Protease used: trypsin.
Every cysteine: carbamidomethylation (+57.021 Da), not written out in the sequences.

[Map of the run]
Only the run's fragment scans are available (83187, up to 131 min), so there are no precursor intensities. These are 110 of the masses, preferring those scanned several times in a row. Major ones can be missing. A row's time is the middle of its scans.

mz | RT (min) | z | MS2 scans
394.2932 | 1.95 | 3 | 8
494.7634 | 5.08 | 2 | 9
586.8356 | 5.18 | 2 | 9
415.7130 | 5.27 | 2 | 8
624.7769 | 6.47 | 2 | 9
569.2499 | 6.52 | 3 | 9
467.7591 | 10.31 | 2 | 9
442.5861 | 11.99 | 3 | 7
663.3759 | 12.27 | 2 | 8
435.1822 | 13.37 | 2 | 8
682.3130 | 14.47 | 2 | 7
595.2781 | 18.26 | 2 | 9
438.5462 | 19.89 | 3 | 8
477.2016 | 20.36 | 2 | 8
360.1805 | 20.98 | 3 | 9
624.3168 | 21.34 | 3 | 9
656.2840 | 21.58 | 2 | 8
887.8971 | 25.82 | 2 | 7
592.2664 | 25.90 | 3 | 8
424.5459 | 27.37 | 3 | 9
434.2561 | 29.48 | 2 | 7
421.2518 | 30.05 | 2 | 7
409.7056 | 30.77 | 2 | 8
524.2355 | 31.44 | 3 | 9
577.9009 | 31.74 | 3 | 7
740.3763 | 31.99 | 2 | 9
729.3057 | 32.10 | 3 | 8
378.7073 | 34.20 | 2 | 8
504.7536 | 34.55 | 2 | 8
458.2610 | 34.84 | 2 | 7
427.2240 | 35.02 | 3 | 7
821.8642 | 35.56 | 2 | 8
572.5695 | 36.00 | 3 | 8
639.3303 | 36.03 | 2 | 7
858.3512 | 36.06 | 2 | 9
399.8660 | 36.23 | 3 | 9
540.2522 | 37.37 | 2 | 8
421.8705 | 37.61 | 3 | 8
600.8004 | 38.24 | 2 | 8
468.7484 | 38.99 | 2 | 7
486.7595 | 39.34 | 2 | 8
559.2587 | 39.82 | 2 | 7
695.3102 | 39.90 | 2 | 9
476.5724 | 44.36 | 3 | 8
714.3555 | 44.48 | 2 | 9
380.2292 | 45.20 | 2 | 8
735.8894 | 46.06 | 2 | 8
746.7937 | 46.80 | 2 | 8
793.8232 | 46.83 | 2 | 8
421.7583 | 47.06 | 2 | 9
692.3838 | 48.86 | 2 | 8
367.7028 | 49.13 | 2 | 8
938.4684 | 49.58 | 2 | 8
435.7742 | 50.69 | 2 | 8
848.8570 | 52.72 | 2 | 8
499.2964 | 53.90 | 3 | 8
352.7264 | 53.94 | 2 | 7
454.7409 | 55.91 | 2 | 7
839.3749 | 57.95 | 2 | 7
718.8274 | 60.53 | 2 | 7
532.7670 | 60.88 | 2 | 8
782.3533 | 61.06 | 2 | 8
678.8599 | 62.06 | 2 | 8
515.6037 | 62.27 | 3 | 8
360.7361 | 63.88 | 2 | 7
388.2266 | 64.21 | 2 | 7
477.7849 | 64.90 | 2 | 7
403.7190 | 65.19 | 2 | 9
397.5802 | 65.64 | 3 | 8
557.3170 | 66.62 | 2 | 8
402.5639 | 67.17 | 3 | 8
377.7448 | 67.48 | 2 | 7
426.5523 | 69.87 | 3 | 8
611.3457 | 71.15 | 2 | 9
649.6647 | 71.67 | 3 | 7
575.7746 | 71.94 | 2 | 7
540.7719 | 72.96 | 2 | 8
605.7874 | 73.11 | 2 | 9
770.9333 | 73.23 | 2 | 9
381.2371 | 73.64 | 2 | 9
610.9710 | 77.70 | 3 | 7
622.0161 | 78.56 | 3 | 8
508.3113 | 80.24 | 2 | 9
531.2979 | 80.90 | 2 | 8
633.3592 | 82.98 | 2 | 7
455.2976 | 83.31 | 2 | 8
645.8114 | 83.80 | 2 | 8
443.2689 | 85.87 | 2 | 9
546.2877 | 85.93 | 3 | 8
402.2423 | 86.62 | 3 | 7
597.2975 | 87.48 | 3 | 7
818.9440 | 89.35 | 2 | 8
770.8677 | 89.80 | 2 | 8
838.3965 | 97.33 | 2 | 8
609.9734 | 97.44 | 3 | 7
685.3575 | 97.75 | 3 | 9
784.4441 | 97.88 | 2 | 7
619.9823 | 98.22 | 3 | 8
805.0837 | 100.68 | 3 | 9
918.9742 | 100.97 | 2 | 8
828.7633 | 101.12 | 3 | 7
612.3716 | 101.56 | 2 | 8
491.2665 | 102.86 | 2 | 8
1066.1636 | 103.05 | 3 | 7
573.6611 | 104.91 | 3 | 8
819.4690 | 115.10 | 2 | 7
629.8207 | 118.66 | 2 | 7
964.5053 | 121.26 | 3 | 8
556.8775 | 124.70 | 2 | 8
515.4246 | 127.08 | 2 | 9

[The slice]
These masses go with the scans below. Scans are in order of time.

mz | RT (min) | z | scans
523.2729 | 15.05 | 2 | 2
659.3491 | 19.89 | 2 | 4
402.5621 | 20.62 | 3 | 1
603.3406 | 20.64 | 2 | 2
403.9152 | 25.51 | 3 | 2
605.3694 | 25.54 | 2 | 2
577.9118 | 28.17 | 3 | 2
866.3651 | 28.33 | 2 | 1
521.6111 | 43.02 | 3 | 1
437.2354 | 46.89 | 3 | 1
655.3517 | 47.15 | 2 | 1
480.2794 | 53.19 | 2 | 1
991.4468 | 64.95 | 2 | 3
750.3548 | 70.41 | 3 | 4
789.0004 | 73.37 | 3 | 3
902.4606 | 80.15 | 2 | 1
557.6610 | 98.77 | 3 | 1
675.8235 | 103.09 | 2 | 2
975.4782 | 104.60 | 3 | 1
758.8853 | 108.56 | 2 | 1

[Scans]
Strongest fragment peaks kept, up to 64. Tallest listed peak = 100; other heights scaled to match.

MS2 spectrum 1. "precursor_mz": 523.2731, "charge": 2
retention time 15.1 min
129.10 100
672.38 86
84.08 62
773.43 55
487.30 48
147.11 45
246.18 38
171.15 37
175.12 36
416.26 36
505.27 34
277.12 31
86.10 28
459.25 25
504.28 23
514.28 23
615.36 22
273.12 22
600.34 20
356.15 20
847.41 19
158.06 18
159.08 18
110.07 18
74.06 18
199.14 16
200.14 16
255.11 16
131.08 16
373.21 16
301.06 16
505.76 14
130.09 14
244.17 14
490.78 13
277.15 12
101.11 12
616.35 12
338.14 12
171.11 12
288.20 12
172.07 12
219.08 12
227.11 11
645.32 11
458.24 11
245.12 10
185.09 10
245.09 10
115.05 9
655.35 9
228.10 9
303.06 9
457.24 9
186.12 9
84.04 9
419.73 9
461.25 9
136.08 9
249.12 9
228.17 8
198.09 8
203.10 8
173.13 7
Best match: GGGTTGQAGAIR (99%)
Annotated peaks:
  74.06 imm. T
  84.04 imm. Q-NH3
  86.10 imm. L/I
  115.05 b2
  172.07 b3
  175.12 y1
  245.12 a4
  255.11 b4-H2O
  273.12 b4
  288.20 y2
  356.15 b5-H2O
  416.26 y4
  457.24 y10-H2O 2+
  487.30 y5
  615.36 y6
  655.35 y7-NH3
  672.38 y7
  773.43 y8

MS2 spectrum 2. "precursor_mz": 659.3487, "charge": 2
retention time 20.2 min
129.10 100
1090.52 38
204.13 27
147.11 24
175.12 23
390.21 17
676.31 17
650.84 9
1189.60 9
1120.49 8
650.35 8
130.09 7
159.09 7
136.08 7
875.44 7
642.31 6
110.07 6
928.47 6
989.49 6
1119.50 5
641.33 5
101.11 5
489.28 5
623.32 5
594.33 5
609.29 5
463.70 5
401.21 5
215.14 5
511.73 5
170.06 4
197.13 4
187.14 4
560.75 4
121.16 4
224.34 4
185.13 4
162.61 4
Best match: unknown

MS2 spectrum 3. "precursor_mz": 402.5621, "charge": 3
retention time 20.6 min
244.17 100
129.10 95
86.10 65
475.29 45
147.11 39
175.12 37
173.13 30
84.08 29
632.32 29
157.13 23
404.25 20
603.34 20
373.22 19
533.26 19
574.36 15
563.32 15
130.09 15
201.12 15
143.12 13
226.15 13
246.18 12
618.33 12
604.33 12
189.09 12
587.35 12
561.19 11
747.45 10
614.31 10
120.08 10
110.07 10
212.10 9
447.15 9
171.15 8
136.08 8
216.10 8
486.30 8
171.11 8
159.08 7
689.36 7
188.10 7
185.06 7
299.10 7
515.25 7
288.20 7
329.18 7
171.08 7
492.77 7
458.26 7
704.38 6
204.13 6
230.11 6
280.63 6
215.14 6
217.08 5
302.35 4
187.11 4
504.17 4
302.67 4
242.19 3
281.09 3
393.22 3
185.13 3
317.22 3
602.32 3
Best match: SSKTEVVASAVK (99%)
Annotated peaks:
  84.08 imm. K-NH3
  129.10 y1-H2O
  130.09 y1-NH3
  147.11 y1
  212.10 int ASA-H2O
  230.11 int ASA
  246.18 y2
  317.22 y3
  329.18 int VASA
  393.22 y8-NH3 2+
  404.25 y4
  458.26 y5-NH3
  475.29 y5
  515.25 b5-H2O
  533.26 b5
  574.36 y6
  604.33 a6
  614.31 b6-H2O
  632.32 b6

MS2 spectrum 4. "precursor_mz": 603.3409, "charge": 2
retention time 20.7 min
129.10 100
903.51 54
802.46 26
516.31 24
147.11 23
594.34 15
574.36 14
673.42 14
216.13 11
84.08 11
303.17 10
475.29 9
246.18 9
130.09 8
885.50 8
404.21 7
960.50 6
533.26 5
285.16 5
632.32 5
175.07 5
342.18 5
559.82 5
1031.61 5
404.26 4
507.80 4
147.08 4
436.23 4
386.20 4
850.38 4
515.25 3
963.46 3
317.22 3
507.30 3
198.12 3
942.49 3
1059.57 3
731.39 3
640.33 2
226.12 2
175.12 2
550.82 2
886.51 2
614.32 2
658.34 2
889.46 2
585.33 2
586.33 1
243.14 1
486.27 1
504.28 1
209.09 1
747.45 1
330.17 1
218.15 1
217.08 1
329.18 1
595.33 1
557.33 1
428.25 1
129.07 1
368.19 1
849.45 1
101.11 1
The same neutral mass as scan 3, in a different charge state and at about the same time. Recurring here: that scan's b5, b6, y1, y2, y3, y4, y5 and y6.
Best match: SSKTEVVASAVK (99%)
Annotated peaks:
  84.08 imm. K-NH3
  101.11 imm. K
  129.10 y1-H2O
  130.09 y1-NH3
  147.08 a2
  147.11 y1
  175.07 b2
  198.12 int SK-H2O
  216.13 int SK
  246.18 y2
  285.16 b3-H2O
  303.17 b3
  317.22 y3
  329.18 int VASA
  330.17 int TEV
  386.20 b4-H2O
  404.21 b4
  404.26 y4
  436.23 b9-H2O 2+
  475.29 y5
  507.30 y10-H2O 2+
  507.80 y10-NH3 2+
  515.25 b5-H2O
  516.31 y10 2+
  533.26 b5
  550.82 y11-H2O 2+
  557.33 y6-NH3
  559.82 y11 2+
  574.36 y6
  594.34 parent-H2O 2+
  614.32 b6-H2O
  632.32 b6
  673.42 y7
  731.39 b7
  802.46 y8
  885.50 y9-H2O
  889.46 b9
  903.51 y9
  942.49 b10-H2O
  960.50 b10
  1031.61 y10
  1059.57 b11

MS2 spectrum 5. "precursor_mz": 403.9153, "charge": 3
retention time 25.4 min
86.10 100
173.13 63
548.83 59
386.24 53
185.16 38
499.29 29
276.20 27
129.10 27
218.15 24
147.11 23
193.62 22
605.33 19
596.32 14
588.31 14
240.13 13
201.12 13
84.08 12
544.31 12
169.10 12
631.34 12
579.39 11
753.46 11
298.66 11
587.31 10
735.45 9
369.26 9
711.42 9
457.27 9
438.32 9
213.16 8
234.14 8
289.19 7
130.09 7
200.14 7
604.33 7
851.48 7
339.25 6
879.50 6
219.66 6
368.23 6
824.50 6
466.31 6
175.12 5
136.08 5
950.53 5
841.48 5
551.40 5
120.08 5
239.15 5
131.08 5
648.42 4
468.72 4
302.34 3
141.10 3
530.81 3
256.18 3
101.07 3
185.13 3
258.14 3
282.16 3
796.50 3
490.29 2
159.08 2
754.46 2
Best match: IVRPISSAPAAK (99%)
Annotated peaks:
  84.08 imm. K-NH3
  86.10 imm. L/I
  129.10 y1-H2O
  130.09 y1-NH3
  131.08 int SA-CO
  141.10 int AP-CO
  147.11 y1
  159.08 int SA
  169.10 int AP
  185.13 b3 2+
  185.16 a2
  193.62 y4 2+
  200.14 y2-H2O
  201.12 y2-NH3
  213.16 b2
  218.15 y2
  240.13 int APA
  256.18 int VR
  289.19 y3
  368.23 b7-H2O 2+
  369.26 b3
  386.24 y4
  438.32 a4
  457.27 y5
  466.31 b4
  490.29 y10-H2O 2+
  499.29 y10 2+
  544.31 y6
  548.83 y11 2+
  551.40 a5
  579.39 b5
  631.34 y7
  648.42 b6-H2O
  735.45 b7-H2O
  753.46 b7
  824.50 b8
  841.48 y9

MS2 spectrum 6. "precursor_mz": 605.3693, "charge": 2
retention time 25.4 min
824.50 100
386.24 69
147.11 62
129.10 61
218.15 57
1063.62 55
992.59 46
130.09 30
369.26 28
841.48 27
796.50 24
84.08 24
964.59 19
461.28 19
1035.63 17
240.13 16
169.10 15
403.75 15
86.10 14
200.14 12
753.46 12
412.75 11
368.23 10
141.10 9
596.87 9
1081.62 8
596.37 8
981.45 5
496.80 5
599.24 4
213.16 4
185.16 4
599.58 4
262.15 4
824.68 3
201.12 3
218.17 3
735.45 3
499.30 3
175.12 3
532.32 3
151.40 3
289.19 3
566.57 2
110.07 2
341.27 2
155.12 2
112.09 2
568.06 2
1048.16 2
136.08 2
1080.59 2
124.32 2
Same neutral mass as scan 5, at another charge and at about the same time. The peaks in common include that scan's b7, b8, y1, y2, y3, y4, y9 and y10 2+.
Best match: IVRPISSAPAAK (99%)
Annotated peaks:
  84.08 imm. K-NH3
  86.10 imm. L/I
  112.09 imm. R-NH3
  129.10 y1-H2O
  130.09 y1-NH3
  141.10 int AP-CO
  147.11 y1
  169.10 int AP
  185.16 a2
  200.14 y2-H2O
  201.12 y2-NH3
  213.16 b2
  218.15 y2
  240.13 int APA
  289.19 y3
  341.27 a3
  368.23 b7-H2O 2+
  369.26 b3
  386.24 y4
  403.75 b8-H2O 2+
  412.75 b8 2+
  461.28 b9 2+
  496.80 b10 2+
  499.30 y10 2+
  532.32 b11 2+
  596.37 parent-H2O 2+
  596.87 parent-H2O 2+ iso1
  735.45 b7-H2O
  753.46 b7
  796.50 a8
  824.50 b8
  841.48 y9
  964.59 a10
  992.59 b10
  1035.63 a11
  1063.62 b11

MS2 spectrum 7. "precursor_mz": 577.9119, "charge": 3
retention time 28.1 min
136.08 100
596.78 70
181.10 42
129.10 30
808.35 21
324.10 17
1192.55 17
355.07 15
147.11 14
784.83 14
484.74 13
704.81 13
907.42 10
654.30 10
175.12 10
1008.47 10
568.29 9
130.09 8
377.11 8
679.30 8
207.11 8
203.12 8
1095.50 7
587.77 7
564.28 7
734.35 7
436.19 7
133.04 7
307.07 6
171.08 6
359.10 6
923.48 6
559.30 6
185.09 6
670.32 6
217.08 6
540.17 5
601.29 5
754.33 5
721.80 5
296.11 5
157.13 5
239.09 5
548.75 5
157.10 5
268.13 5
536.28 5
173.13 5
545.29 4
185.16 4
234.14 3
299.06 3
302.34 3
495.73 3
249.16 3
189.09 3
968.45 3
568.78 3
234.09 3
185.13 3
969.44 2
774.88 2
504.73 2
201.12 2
Best match: YCTDPSTVEDKCEK (99%)
Annotated peaks:
  129.10 y1-H2O
  130.09 y1-NH3
  133.04 imm. C(cam)
  136.08 imm. Y
  147.11 y1
  157.10 int PS-CO
  171.08 int ST-H2O
  173.13 int TV-CO
  185.09 int PS
  189.09 int ST
  201.12 int TV
  217.08 int TD
  296.11 a2
  324.10 b2
  359.10 int CTD-H2O
  377.11 int CTD
  436.19 y3
  495.73 y8-H2O 2+
  504.73 y8 2+
  540.17 b4
  564.28 y4
  587.77 y10-H2O 2+
  596.78 y10 2+
  654.30 y11 2+
  679.30 y5
  704.81 y12 2+
  784.83 y13 2+
  808.35 y6
  907.42 y7
  1008.47 y8
  1095.50 y9
  1192.55 y10

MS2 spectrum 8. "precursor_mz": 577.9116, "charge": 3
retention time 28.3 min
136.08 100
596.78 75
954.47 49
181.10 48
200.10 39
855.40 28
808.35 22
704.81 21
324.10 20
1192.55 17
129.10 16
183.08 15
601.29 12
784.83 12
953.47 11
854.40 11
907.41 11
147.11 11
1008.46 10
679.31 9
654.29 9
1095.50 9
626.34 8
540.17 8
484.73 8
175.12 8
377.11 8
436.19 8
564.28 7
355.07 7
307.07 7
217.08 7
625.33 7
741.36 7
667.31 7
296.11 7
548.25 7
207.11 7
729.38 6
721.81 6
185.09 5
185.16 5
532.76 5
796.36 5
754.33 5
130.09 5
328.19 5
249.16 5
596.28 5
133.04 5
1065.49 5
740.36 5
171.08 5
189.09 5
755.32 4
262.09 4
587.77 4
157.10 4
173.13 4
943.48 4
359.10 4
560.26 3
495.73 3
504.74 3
Same precursor as scan 7 and at about the same time. The peaks in common include scan 7's y8, y8 2+, y9, y10, y10 2+, y11 2+, y12 2+ and y13 2+.
Best match: YCTDPSTVEDKCEK (99%)
Annotated peaks:
  129.10 y1-H2O
  130.09 y1-NH3
  133.04 imm. C(cam)
  136.08 imm. Y
  147.11 y1
  157.10 int PS-CO
  171.08 int ST-H2O
  185.09 int PS
  189.09 int ST
  217.08 int TD
  262.09 int CT
  296.11 a2
  324.10 b2
  359.10 int CTD-H2O
  377.11 int CTD
  436.19 y3
  495.73 y8-H2O 2+
  504.74 y8 2+
  540.17 b4
  548.25 y9 2+
  564.28 y4
  587.77 y10-H2O 2+
  596.78 y10 2+
  654.29 y11 2+
  679.31 y5
  704.81 y12 2+
  784.83 y13 2+
  808.35 y6
  907.41 y7
  1008.46 y8
  1095.50 y9
  1192.55 y10

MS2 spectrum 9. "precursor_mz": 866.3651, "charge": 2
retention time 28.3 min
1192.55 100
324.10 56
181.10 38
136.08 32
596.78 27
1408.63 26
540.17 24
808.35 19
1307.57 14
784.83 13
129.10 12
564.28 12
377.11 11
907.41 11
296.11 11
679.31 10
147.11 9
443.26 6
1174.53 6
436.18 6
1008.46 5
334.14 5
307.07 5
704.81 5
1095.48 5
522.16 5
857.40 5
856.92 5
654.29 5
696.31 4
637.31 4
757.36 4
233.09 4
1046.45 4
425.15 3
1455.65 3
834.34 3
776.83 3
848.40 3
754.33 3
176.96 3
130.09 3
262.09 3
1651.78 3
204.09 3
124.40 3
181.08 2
The same neutral mass as scan 7, at another charge and at about the same time. Shared peaks include that scan's y7, y8, y9, y10, y10 2+, y11 2+, y12 2+ and y13 2+.
Best match: YCTDPSTVEDKCEK (99%)
Annotated peaks:
  129.10 y1-H2O
  130.09 y1-NH3
  136.08 imm. Y
  147.11 y1
  262.09 int CT
  296.11 a2
  324.10 b2
  377.11 int CTD
  425.15 b3
  436.18 y3
  522.16 b4-H2O
  540.17 b4
  564.28 y4
  596.78 y10 2+
  654.29 y11 2+
  679.31 y5
  696.31 y12-NH3 2+
  704.81 y12 2+
  784.83 y13 2+
  808.35 y6
  907.41 y7
  1008.46 y8
  1095.48 y9
  1174.53 y10-H2O
  1192.55 y10
  1307.57 y11
  1408.63 y12

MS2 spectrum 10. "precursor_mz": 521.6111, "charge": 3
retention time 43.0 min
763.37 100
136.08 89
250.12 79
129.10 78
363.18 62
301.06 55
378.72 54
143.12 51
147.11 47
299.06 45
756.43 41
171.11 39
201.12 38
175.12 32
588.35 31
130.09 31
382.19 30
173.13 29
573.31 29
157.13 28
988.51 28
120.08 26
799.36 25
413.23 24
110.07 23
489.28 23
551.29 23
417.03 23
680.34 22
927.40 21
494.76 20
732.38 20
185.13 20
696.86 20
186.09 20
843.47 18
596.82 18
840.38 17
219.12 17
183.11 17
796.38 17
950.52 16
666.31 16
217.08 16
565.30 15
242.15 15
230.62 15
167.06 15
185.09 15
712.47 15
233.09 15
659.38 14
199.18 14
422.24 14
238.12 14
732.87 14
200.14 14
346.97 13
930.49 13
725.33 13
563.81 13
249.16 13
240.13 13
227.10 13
Best match: VAAENGATAGKFDLAK (90%)
Annotated peaks:
  120.08 imm. F
  129.10 y1-H2O
  130.09 y1-NH3
  143.12 a2
  147.11 y1
  171.11 b2
  200.14 y2-H2O
  201.12 y2-NH3
  242.15 b3
  596.82 y12 2+
  696.86 y14 2+
  732.38 y15 2+
  950.52 y9

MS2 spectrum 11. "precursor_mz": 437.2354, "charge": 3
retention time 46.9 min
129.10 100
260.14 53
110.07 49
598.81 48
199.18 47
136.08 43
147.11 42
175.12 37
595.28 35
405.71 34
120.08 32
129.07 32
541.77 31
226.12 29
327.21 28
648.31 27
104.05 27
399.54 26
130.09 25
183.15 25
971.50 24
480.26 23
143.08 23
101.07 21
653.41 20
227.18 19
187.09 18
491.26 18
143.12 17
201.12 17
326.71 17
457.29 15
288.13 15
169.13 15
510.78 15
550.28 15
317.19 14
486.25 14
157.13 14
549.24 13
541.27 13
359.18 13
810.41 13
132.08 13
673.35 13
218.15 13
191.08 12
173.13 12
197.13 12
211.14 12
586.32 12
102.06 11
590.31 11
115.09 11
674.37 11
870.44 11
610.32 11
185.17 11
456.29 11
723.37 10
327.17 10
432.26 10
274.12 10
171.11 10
Best match: LPQTFKDYAAR (99%)
Annotated peaks:
  101.07 imm. Q
  120.08 imm. F
  136.08 imm. Y
  175.12 y1
  183.15 a2
  211.14 b2
  317.19 y3
  327.17 int PQT
  399.54 y10 3+
  480.26 y4
  486.25 y8 2+
  541.27 y9-H2O 2+
  541.77 y9-NH3 2+
  550.28 y9 2+
  595.28 y5
  598.81 y10 2+
  723.37 y6
  870.44 y7
  971.50 y8

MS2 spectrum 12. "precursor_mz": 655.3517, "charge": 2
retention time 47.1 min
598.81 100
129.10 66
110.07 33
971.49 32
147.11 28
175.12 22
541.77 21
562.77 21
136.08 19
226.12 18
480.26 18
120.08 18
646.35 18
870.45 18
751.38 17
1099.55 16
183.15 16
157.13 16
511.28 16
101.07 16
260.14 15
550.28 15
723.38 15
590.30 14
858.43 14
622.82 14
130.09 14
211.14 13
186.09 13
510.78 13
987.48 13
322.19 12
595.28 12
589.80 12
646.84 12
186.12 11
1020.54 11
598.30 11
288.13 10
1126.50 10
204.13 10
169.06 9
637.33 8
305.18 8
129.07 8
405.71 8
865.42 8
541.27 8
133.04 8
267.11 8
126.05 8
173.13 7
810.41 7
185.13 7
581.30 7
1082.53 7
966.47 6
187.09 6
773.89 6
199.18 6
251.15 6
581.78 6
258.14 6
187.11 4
Same neutral mass as scan 11, in a different charge state and at about the same time. The peaks in common include scan 11's y1, y4, y5, y6, y7, y8, y9 2+ and y10 2+.
Best match: LPQTFKDYAAR (99%)
Annotated peaks:
  101.07 imm. Q
  120.08 imm. F
  136.08 imm. Y
  175.12 y1
  183.15 a2
  211.14 b2
  226.12 int PQ
  480.26 y4
  541.27 y9-H2O 2+
  541.77 y9-NH3 2+
  550.28 y9 2+
  589.80 y10-H2O 2+
  590.30 y10-H2O 2+ iso1
  595.28 y5
  598.81 y10 2+
  646.35 parent-H2O 2+
  646.84 parent-NH3 2+
  723.38 y6
  870.45 y7
  971.49 y8
  1082.53 y9-NH3
  1099.55 y9
Probably mixed in: GQCTNPYGWTK [z=2] - y1 147.11, b2 186.09, y6 751.38, y7 865.42, y8 966.47, y9 1126.50

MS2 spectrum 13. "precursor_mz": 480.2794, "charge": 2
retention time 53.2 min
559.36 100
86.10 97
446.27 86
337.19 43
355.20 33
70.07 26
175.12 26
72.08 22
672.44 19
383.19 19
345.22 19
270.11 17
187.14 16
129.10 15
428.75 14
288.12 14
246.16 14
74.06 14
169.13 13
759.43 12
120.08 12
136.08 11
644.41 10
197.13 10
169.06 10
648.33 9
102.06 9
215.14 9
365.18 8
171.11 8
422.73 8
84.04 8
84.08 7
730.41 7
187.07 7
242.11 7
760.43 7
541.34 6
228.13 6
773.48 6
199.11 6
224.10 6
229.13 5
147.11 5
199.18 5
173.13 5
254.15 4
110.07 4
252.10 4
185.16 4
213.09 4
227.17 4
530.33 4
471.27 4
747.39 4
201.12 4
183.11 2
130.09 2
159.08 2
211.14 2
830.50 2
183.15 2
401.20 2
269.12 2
Best match: EGTILTVAR (99%)
Annotated peaks:
  72.08 imm. V
  74.06 imm. T
  84.04 imm. E-H2O
  86.10 imm. L/I
  102.06 a1
  159.08 a2
  169.06 b2-H2O
  171.11 int VA
  173.13 int TV-CO
  175.12 y1
  183.11 int TV-H2O
  187.07 b2
  187.14 int TI-CO
  197.13 int TI-H2O
  199.18 int IL-CO
  201.12 int TV
  215.14 int TI
  227.17 int IL
  229.13 y2-NH3
  246.16 y2
  270.11 b3-H2O
  288.12 b3
  345.22 y3
  383.19 b4-H2O
  401.20 b4
  446.27 y4
  471.27 parent-H2O 2+
  541.34 y5-H2O
  559.36 y5
  672.44 y6
  773.48 y7

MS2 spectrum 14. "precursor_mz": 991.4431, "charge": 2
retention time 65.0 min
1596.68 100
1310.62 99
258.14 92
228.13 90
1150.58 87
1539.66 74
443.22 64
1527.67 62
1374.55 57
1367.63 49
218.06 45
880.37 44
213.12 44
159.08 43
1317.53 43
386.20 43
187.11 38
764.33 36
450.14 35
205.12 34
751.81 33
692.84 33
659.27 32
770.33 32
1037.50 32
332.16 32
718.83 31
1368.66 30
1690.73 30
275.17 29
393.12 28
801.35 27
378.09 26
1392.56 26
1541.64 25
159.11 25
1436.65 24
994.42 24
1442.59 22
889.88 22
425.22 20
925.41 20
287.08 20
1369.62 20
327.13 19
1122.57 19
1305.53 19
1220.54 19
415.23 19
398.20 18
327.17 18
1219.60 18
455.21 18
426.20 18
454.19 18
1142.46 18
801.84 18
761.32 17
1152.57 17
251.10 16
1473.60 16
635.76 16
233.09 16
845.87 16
Best match: SAVQGPPERDLCGCYSVS (99%)
Annotated peaks:
  159.08 b2
  187.11 y2-H2O
  205.12 y2
  218.06 int CG
  228.13 int VQ
  233.09 int YS-H2O
  251.10 int YS
  258.14 b3
  378.09 int CGC
  386.20 b4
  415.23 a5
  425.22 b5-H2O
  426.20 b5-NH3
  443.22 b5
  455.21 y4
  761.32 y13-H2O 2+
  764.33 b14 2+
  770.33 y13 2+
  845.87 b15 2+
  880.37 b16-H2O 2+
  1037.50 b10
  1150.58 b11
  1310.62 b12
  1367.63 b13
  1442.59 y12
  1527.67 b14
  1539.66 y13
  1596.68 y14
  1690.73 b15

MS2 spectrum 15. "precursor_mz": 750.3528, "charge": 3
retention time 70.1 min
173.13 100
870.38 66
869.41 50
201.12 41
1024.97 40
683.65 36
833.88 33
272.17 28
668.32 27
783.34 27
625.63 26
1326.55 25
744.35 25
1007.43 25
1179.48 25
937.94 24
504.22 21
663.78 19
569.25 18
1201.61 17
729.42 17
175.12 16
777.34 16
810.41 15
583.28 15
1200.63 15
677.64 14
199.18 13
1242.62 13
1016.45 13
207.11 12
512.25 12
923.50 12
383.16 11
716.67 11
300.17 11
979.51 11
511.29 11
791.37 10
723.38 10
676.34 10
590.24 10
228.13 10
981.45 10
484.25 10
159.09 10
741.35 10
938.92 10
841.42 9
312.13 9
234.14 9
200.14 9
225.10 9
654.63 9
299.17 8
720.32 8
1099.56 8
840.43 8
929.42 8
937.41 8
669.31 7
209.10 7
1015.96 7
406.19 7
Best match: TVSSHALNIFGDHSDVYACR (99%)
Annotated peaks:
  173.13 a2
  175.12 y1
  200.14 int LN-CO
  201.12 b2
  209.10 int HA
  225.10 int SH
  228.13 int LN
  299.17 int ALN
  312.13 int SSH
  383.16 int SSHA
  406.19 y3
  504.22 y8 2+
  512.25 b5
  569.25 y4
  583.28 b6
  590.24 y10 2+
  663.78 y11 2+
  668.32 y5
  683.65 y18 3+
  716.67 y19 3+
  720.32 y12 2+
  744.35 parent-H2O 3+
  777.34 y13 2+
  783.34 y6
  791.37 b15 2+
  810.41 b8
  833.88 y14 2+
  869.41 y15 2+
  870.38 y7
  923.50 b9
  929.42 y16-NH3 2+
  937.94 y16 2+
  981.45 y17 2+
  1007.43 y8
  1015.96 y18-H2O 2+
  1016.45 y18-NH3 2+
  1024.97 y18 2+
  1179.48 y10
  1242.62 b12
  1326.55 y11

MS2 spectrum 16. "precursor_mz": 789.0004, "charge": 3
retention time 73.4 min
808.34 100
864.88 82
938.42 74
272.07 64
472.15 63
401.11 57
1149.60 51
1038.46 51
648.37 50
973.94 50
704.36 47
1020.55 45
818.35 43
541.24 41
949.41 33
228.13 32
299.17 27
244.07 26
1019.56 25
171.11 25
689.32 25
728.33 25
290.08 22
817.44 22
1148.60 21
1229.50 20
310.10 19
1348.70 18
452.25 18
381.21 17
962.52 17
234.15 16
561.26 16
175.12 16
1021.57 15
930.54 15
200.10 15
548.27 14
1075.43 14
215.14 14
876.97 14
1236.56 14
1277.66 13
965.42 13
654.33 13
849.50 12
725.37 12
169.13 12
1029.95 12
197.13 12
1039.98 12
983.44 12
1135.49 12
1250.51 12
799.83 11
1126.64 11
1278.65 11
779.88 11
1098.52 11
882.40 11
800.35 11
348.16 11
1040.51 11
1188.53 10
Best match: ECEAFICNCDRNAAICFSK (99%)
Annotated peaks:
  234.15 y2
  272.07 b2-H2O
  290.08 b2
  348.16 int EAF
  381.21 y3
  401.11 b3-H2O
  472.15 b4-H2O
  541.24 y4
  654.33 y5
  725.37 y6
  728.33 y12 2+
  799.83 y13-NH3 2+
  808.34 y13 2+
  864.88 y14 2+
  938.42 y15 2+
  965.42 y16-NH3 2+
  973.94 y16 2+
  1029.95 y17-NH3 2+
  1038.46 y17 2+
Probably mixed in: IGDTHEGTATMDWMEQEQER [z=3] - b2 171.11, y1 175.12, y4 561.26, y5 689.32, b9 882.40, y7 949.41, b10 983.44, y8 1135.49, b12 1229.50, y9 1250.51

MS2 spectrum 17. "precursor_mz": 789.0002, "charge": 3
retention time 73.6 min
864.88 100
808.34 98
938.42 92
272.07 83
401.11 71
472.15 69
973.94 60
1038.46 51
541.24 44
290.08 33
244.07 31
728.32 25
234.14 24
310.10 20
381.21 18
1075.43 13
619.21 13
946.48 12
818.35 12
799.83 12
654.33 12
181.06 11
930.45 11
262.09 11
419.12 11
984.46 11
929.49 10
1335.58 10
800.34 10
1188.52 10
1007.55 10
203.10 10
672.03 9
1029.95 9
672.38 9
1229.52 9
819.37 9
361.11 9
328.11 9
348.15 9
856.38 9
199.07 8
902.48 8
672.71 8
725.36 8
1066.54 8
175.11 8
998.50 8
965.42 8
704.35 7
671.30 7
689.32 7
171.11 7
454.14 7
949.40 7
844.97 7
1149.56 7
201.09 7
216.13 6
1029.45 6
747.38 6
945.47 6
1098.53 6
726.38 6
Same precursor as scan 16 and at about the same time. The peaks in common include that scan's y5, y6, y12 2+, y13 2+, y14 2+, y15 2+, y16 2+ and y17 2+.
Best match: ECEAFICNCDRNAAICFSK (99%)
Annotated peaks:
  201.09 int EA
  216.13 y2-H2O
  234.14 y2
  262.09 a2
  272.07 b2-H2O
  290.08 b2
  348.15 int EAF
  361.11 int CEA
  381.21 y3
  401.11 b3-H2O
  419.12 b3
  472.15 b4-H2O
  541.24 y4
  619.21 b5-H2O
  654.33 y5
  671.30 y11 2+
  725.36 y6
  728.32 y12 2+
  799.83 y13-NH3 2+
  808.34 y13 2+
  856.38 y14-NH3 2+
  864.88 y14 2+
  938.42 y15 2+
  965.42 y16-NH3 2+
  973.94 y16 2+
  1029.45 y17-H2O 2+
  1029.95 y17-NH3 2+
  1038.46 y17 2+
  1066.54 y9

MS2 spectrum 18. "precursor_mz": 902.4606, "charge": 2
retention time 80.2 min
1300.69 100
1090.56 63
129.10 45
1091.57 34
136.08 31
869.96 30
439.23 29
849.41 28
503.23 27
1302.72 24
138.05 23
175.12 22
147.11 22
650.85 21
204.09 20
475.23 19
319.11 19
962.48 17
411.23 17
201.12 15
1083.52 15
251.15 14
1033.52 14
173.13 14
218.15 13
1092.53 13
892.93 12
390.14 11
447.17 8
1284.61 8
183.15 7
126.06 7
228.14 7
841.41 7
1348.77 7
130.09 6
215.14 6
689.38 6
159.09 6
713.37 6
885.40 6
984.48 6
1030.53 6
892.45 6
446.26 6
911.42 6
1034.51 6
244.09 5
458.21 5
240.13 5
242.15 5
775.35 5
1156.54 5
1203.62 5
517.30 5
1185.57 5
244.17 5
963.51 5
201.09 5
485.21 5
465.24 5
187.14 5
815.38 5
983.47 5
Best match: ALGGGM(+15.99)PIGAICATAEVAK with an M+1 precursor (99%)
Annotated peaks:
  129.10 y1-H2O
  130.09 y1-NH3
  147.11 y1
  201.09 int AE
  201.12 y2-NH3
  218.15 y2
  228.14 int LGG
  242.15 b3
  319.11 int GGGM(+15.99)
  439.23 b6-CH4SO
  446.26 y4
  475.23 a6
  485.21 b6-H2O
  503.23 b6
  517.30 y5
  650.85 y13 2+
  689.38 y7
  713.37 b8
  841.41 b10
  849.41 y8
  869.96 parent-CH4SO 2+
  962.48 y9
  1033.52 y10
  1090.56 y11
  1185.57 b13
  1203.62 y12
  1300.69 y13

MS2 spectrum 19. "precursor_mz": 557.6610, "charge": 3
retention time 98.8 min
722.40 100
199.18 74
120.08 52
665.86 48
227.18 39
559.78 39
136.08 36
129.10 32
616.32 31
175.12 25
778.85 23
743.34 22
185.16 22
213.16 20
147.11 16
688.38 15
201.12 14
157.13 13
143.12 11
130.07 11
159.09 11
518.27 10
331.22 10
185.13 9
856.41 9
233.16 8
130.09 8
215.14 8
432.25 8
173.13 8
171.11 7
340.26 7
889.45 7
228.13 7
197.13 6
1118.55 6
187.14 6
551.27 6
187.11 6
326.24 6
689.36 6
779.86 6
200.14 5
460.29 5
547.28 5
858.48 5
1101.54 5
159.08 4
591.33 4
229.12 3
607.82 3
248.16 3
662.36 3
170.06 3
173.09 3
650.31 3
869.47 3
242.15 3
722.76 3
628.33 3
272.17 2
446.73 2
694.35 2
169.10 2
Best match: IIIVLPETMSIERR with an M+1 precursor (99%)
Annotated peaks:
  173.13 int SI-CO
  175.12 y1
  185.16 int IV-CO
  199.18 a2
  201.12 int SI
  213.16 int IV
  227.18 b2
  326.24 int IIV
  331.22 y2
  340.26 b3
  446.73 y7 2+
  551.27 y9-NH3 2+
  559.78 y9 2+
  607.82 y10-NH3 2+
  616.32 y10 2+
  665.86 y11 2+
  722.40 y12 2+
  1101.54 y9-NH3
  1118.55 y9

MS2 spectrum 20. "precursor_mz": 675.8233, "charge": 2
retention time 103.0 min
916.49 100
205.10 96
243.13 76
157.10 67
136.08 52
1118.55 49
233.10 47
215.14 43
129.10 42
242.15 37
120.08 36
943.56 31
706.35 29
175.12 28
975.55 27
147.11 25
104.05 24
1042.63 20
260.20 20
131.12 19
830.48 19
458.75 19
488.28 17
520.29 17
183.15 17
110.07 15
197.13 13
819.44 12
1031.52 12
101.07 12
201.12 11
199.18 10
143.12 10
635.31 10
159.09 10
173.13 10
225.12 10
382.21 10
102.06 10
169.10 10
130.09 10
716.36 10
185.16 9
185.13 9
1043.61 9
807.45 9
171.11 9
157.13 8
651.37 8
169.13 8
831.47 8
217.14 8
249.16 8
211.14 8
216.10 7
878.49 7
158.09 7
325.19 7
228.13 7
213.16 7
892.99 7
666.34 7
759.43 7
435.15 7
Best match: TMSDPIADMLTR (99%)
Annotated peaks:
  104.05 imm. M
  158.09 y1-NH3
  175.12 y1
  205.10 a2
  233.10 b2
  435.15 b4
  458.75 y8 2+
  520.29 y4
  706.35 y6
  819.44 y7
  916.49 y8
  1031.52 y9
  1118.55 y10

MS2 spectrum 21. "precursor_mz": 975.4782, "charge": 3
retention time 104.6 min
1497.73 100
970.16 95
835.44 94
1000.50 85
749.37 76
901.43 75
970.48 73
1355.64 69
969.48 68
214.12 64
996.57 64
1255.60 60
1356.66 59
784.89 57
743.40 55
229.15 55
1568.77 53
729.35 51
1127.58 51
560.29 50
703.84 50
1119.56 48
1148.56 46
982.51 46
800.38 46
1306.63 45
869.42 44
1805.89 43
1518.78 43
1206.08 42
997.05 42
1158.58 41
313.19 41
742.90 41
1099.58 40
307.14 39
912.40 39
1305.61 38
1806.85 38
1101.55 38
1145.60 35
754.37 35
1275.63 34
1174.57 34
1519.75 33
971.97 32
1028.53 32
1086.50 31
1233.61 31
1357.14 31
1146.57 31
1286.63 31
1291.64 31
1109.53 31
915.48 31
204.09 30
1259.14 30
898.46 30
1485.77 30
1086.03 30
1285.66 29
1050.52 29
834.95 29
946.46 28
Best match: NVVFGIRPEDIYDSAEHLDKFATCK (90%)
Annotated peaks:
  214.12 b2
  307.14 y2
  313.19 b3
  560.29 y9 2+
  703.84 y12 2+
  869.42 y7
  969.48 parent-H2O 3+
  971.97 b17 2+
  982.51 y8
  1028.53 b18 2+
  1086.03 b19 2+
  1101.55 y9-H2O
  1119.56 y9
  1127.58 b10
  1259.14 b22 2+
  1306.63 y22 2+
  1518.78 b13
  1805.89 b16

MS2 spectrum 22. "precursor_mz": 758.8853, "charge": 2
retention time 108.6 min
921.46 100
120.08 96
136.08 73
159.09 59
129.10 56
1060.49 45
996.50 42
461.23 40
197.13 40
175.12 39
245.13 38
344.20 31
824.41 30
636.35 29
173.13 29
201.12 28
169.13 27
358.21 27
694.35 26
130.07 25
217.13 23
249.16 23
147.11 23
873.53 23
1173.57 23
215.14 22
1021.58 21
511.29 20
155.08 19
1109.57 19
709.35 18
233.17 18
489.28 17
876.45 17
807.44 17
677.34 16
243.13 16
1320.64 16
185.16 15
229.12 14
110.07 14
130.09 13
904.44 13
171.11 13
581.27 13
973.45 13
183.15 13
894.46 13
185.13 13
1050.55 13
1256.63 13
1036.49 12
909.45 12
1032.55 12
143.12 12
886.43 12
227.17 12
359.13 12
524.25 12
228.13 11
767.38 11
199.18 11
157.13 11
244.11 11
Best match: VPFISSFAM(+15.99)FAAGR (99%)
Annotated peaks:
  120.08 imm. F
  169.13 a2
  175.12 y1
  197.13 b2
  344.20 b3
  358.21 int PFI
  709.35 y13 2+
  886.43 y8
  909.45 y9-CH4SO
  973.45 y9
  996.50 b9
  1060.49 y10
  1109.57 y11-CH4SO
  1173.57 y11
  1320.64 y12

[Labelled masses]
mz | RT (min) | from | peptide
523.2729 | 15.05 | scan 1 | GGGTTGQAGAIR
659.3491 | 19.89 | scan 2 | unassigned
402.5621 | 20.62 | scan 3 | SSKTEVVASAVK
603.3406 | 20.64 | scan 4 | SSKTEVVASAVK
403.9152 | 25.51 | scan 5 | IVRPISSAPAAK
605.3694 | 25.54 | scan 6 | IVRPISSAPAAK
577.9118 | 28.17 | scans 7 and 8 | YCTDPSTVEDKCEK
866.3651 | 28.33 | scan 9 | YCTDPSTVEDKCEK
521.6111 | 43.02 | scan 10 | VAAENGATAGKFDLAK
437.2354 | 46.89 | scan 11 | LPQTFKDYAAR
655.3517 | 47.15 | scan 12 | LPQTFKDYAAR
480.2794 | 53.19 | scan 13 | EGTILTVAR
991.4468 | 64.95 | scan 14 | SAVQGPPERDLCGCYSVS
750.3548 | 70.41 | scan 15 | TVSSHALNIFGDHSDVYACR
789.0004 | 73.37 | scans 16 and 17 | ECEAFICNCDRNAAICFSK
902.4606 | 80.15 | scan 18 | ALGGGM(+15.99)PIGAICATAEVAK with an M+1 precursor
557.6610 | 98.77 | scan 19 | IIIVLPETMSIERR with an M+1 precursor
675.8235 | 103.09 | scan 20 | TMSDPIADMLTR
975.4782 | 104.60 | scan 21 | NVVFGIRPEDIYDSAEHLDKFATCK
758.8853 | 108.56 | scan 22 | VPFISSFAM(+15.99)FAAGR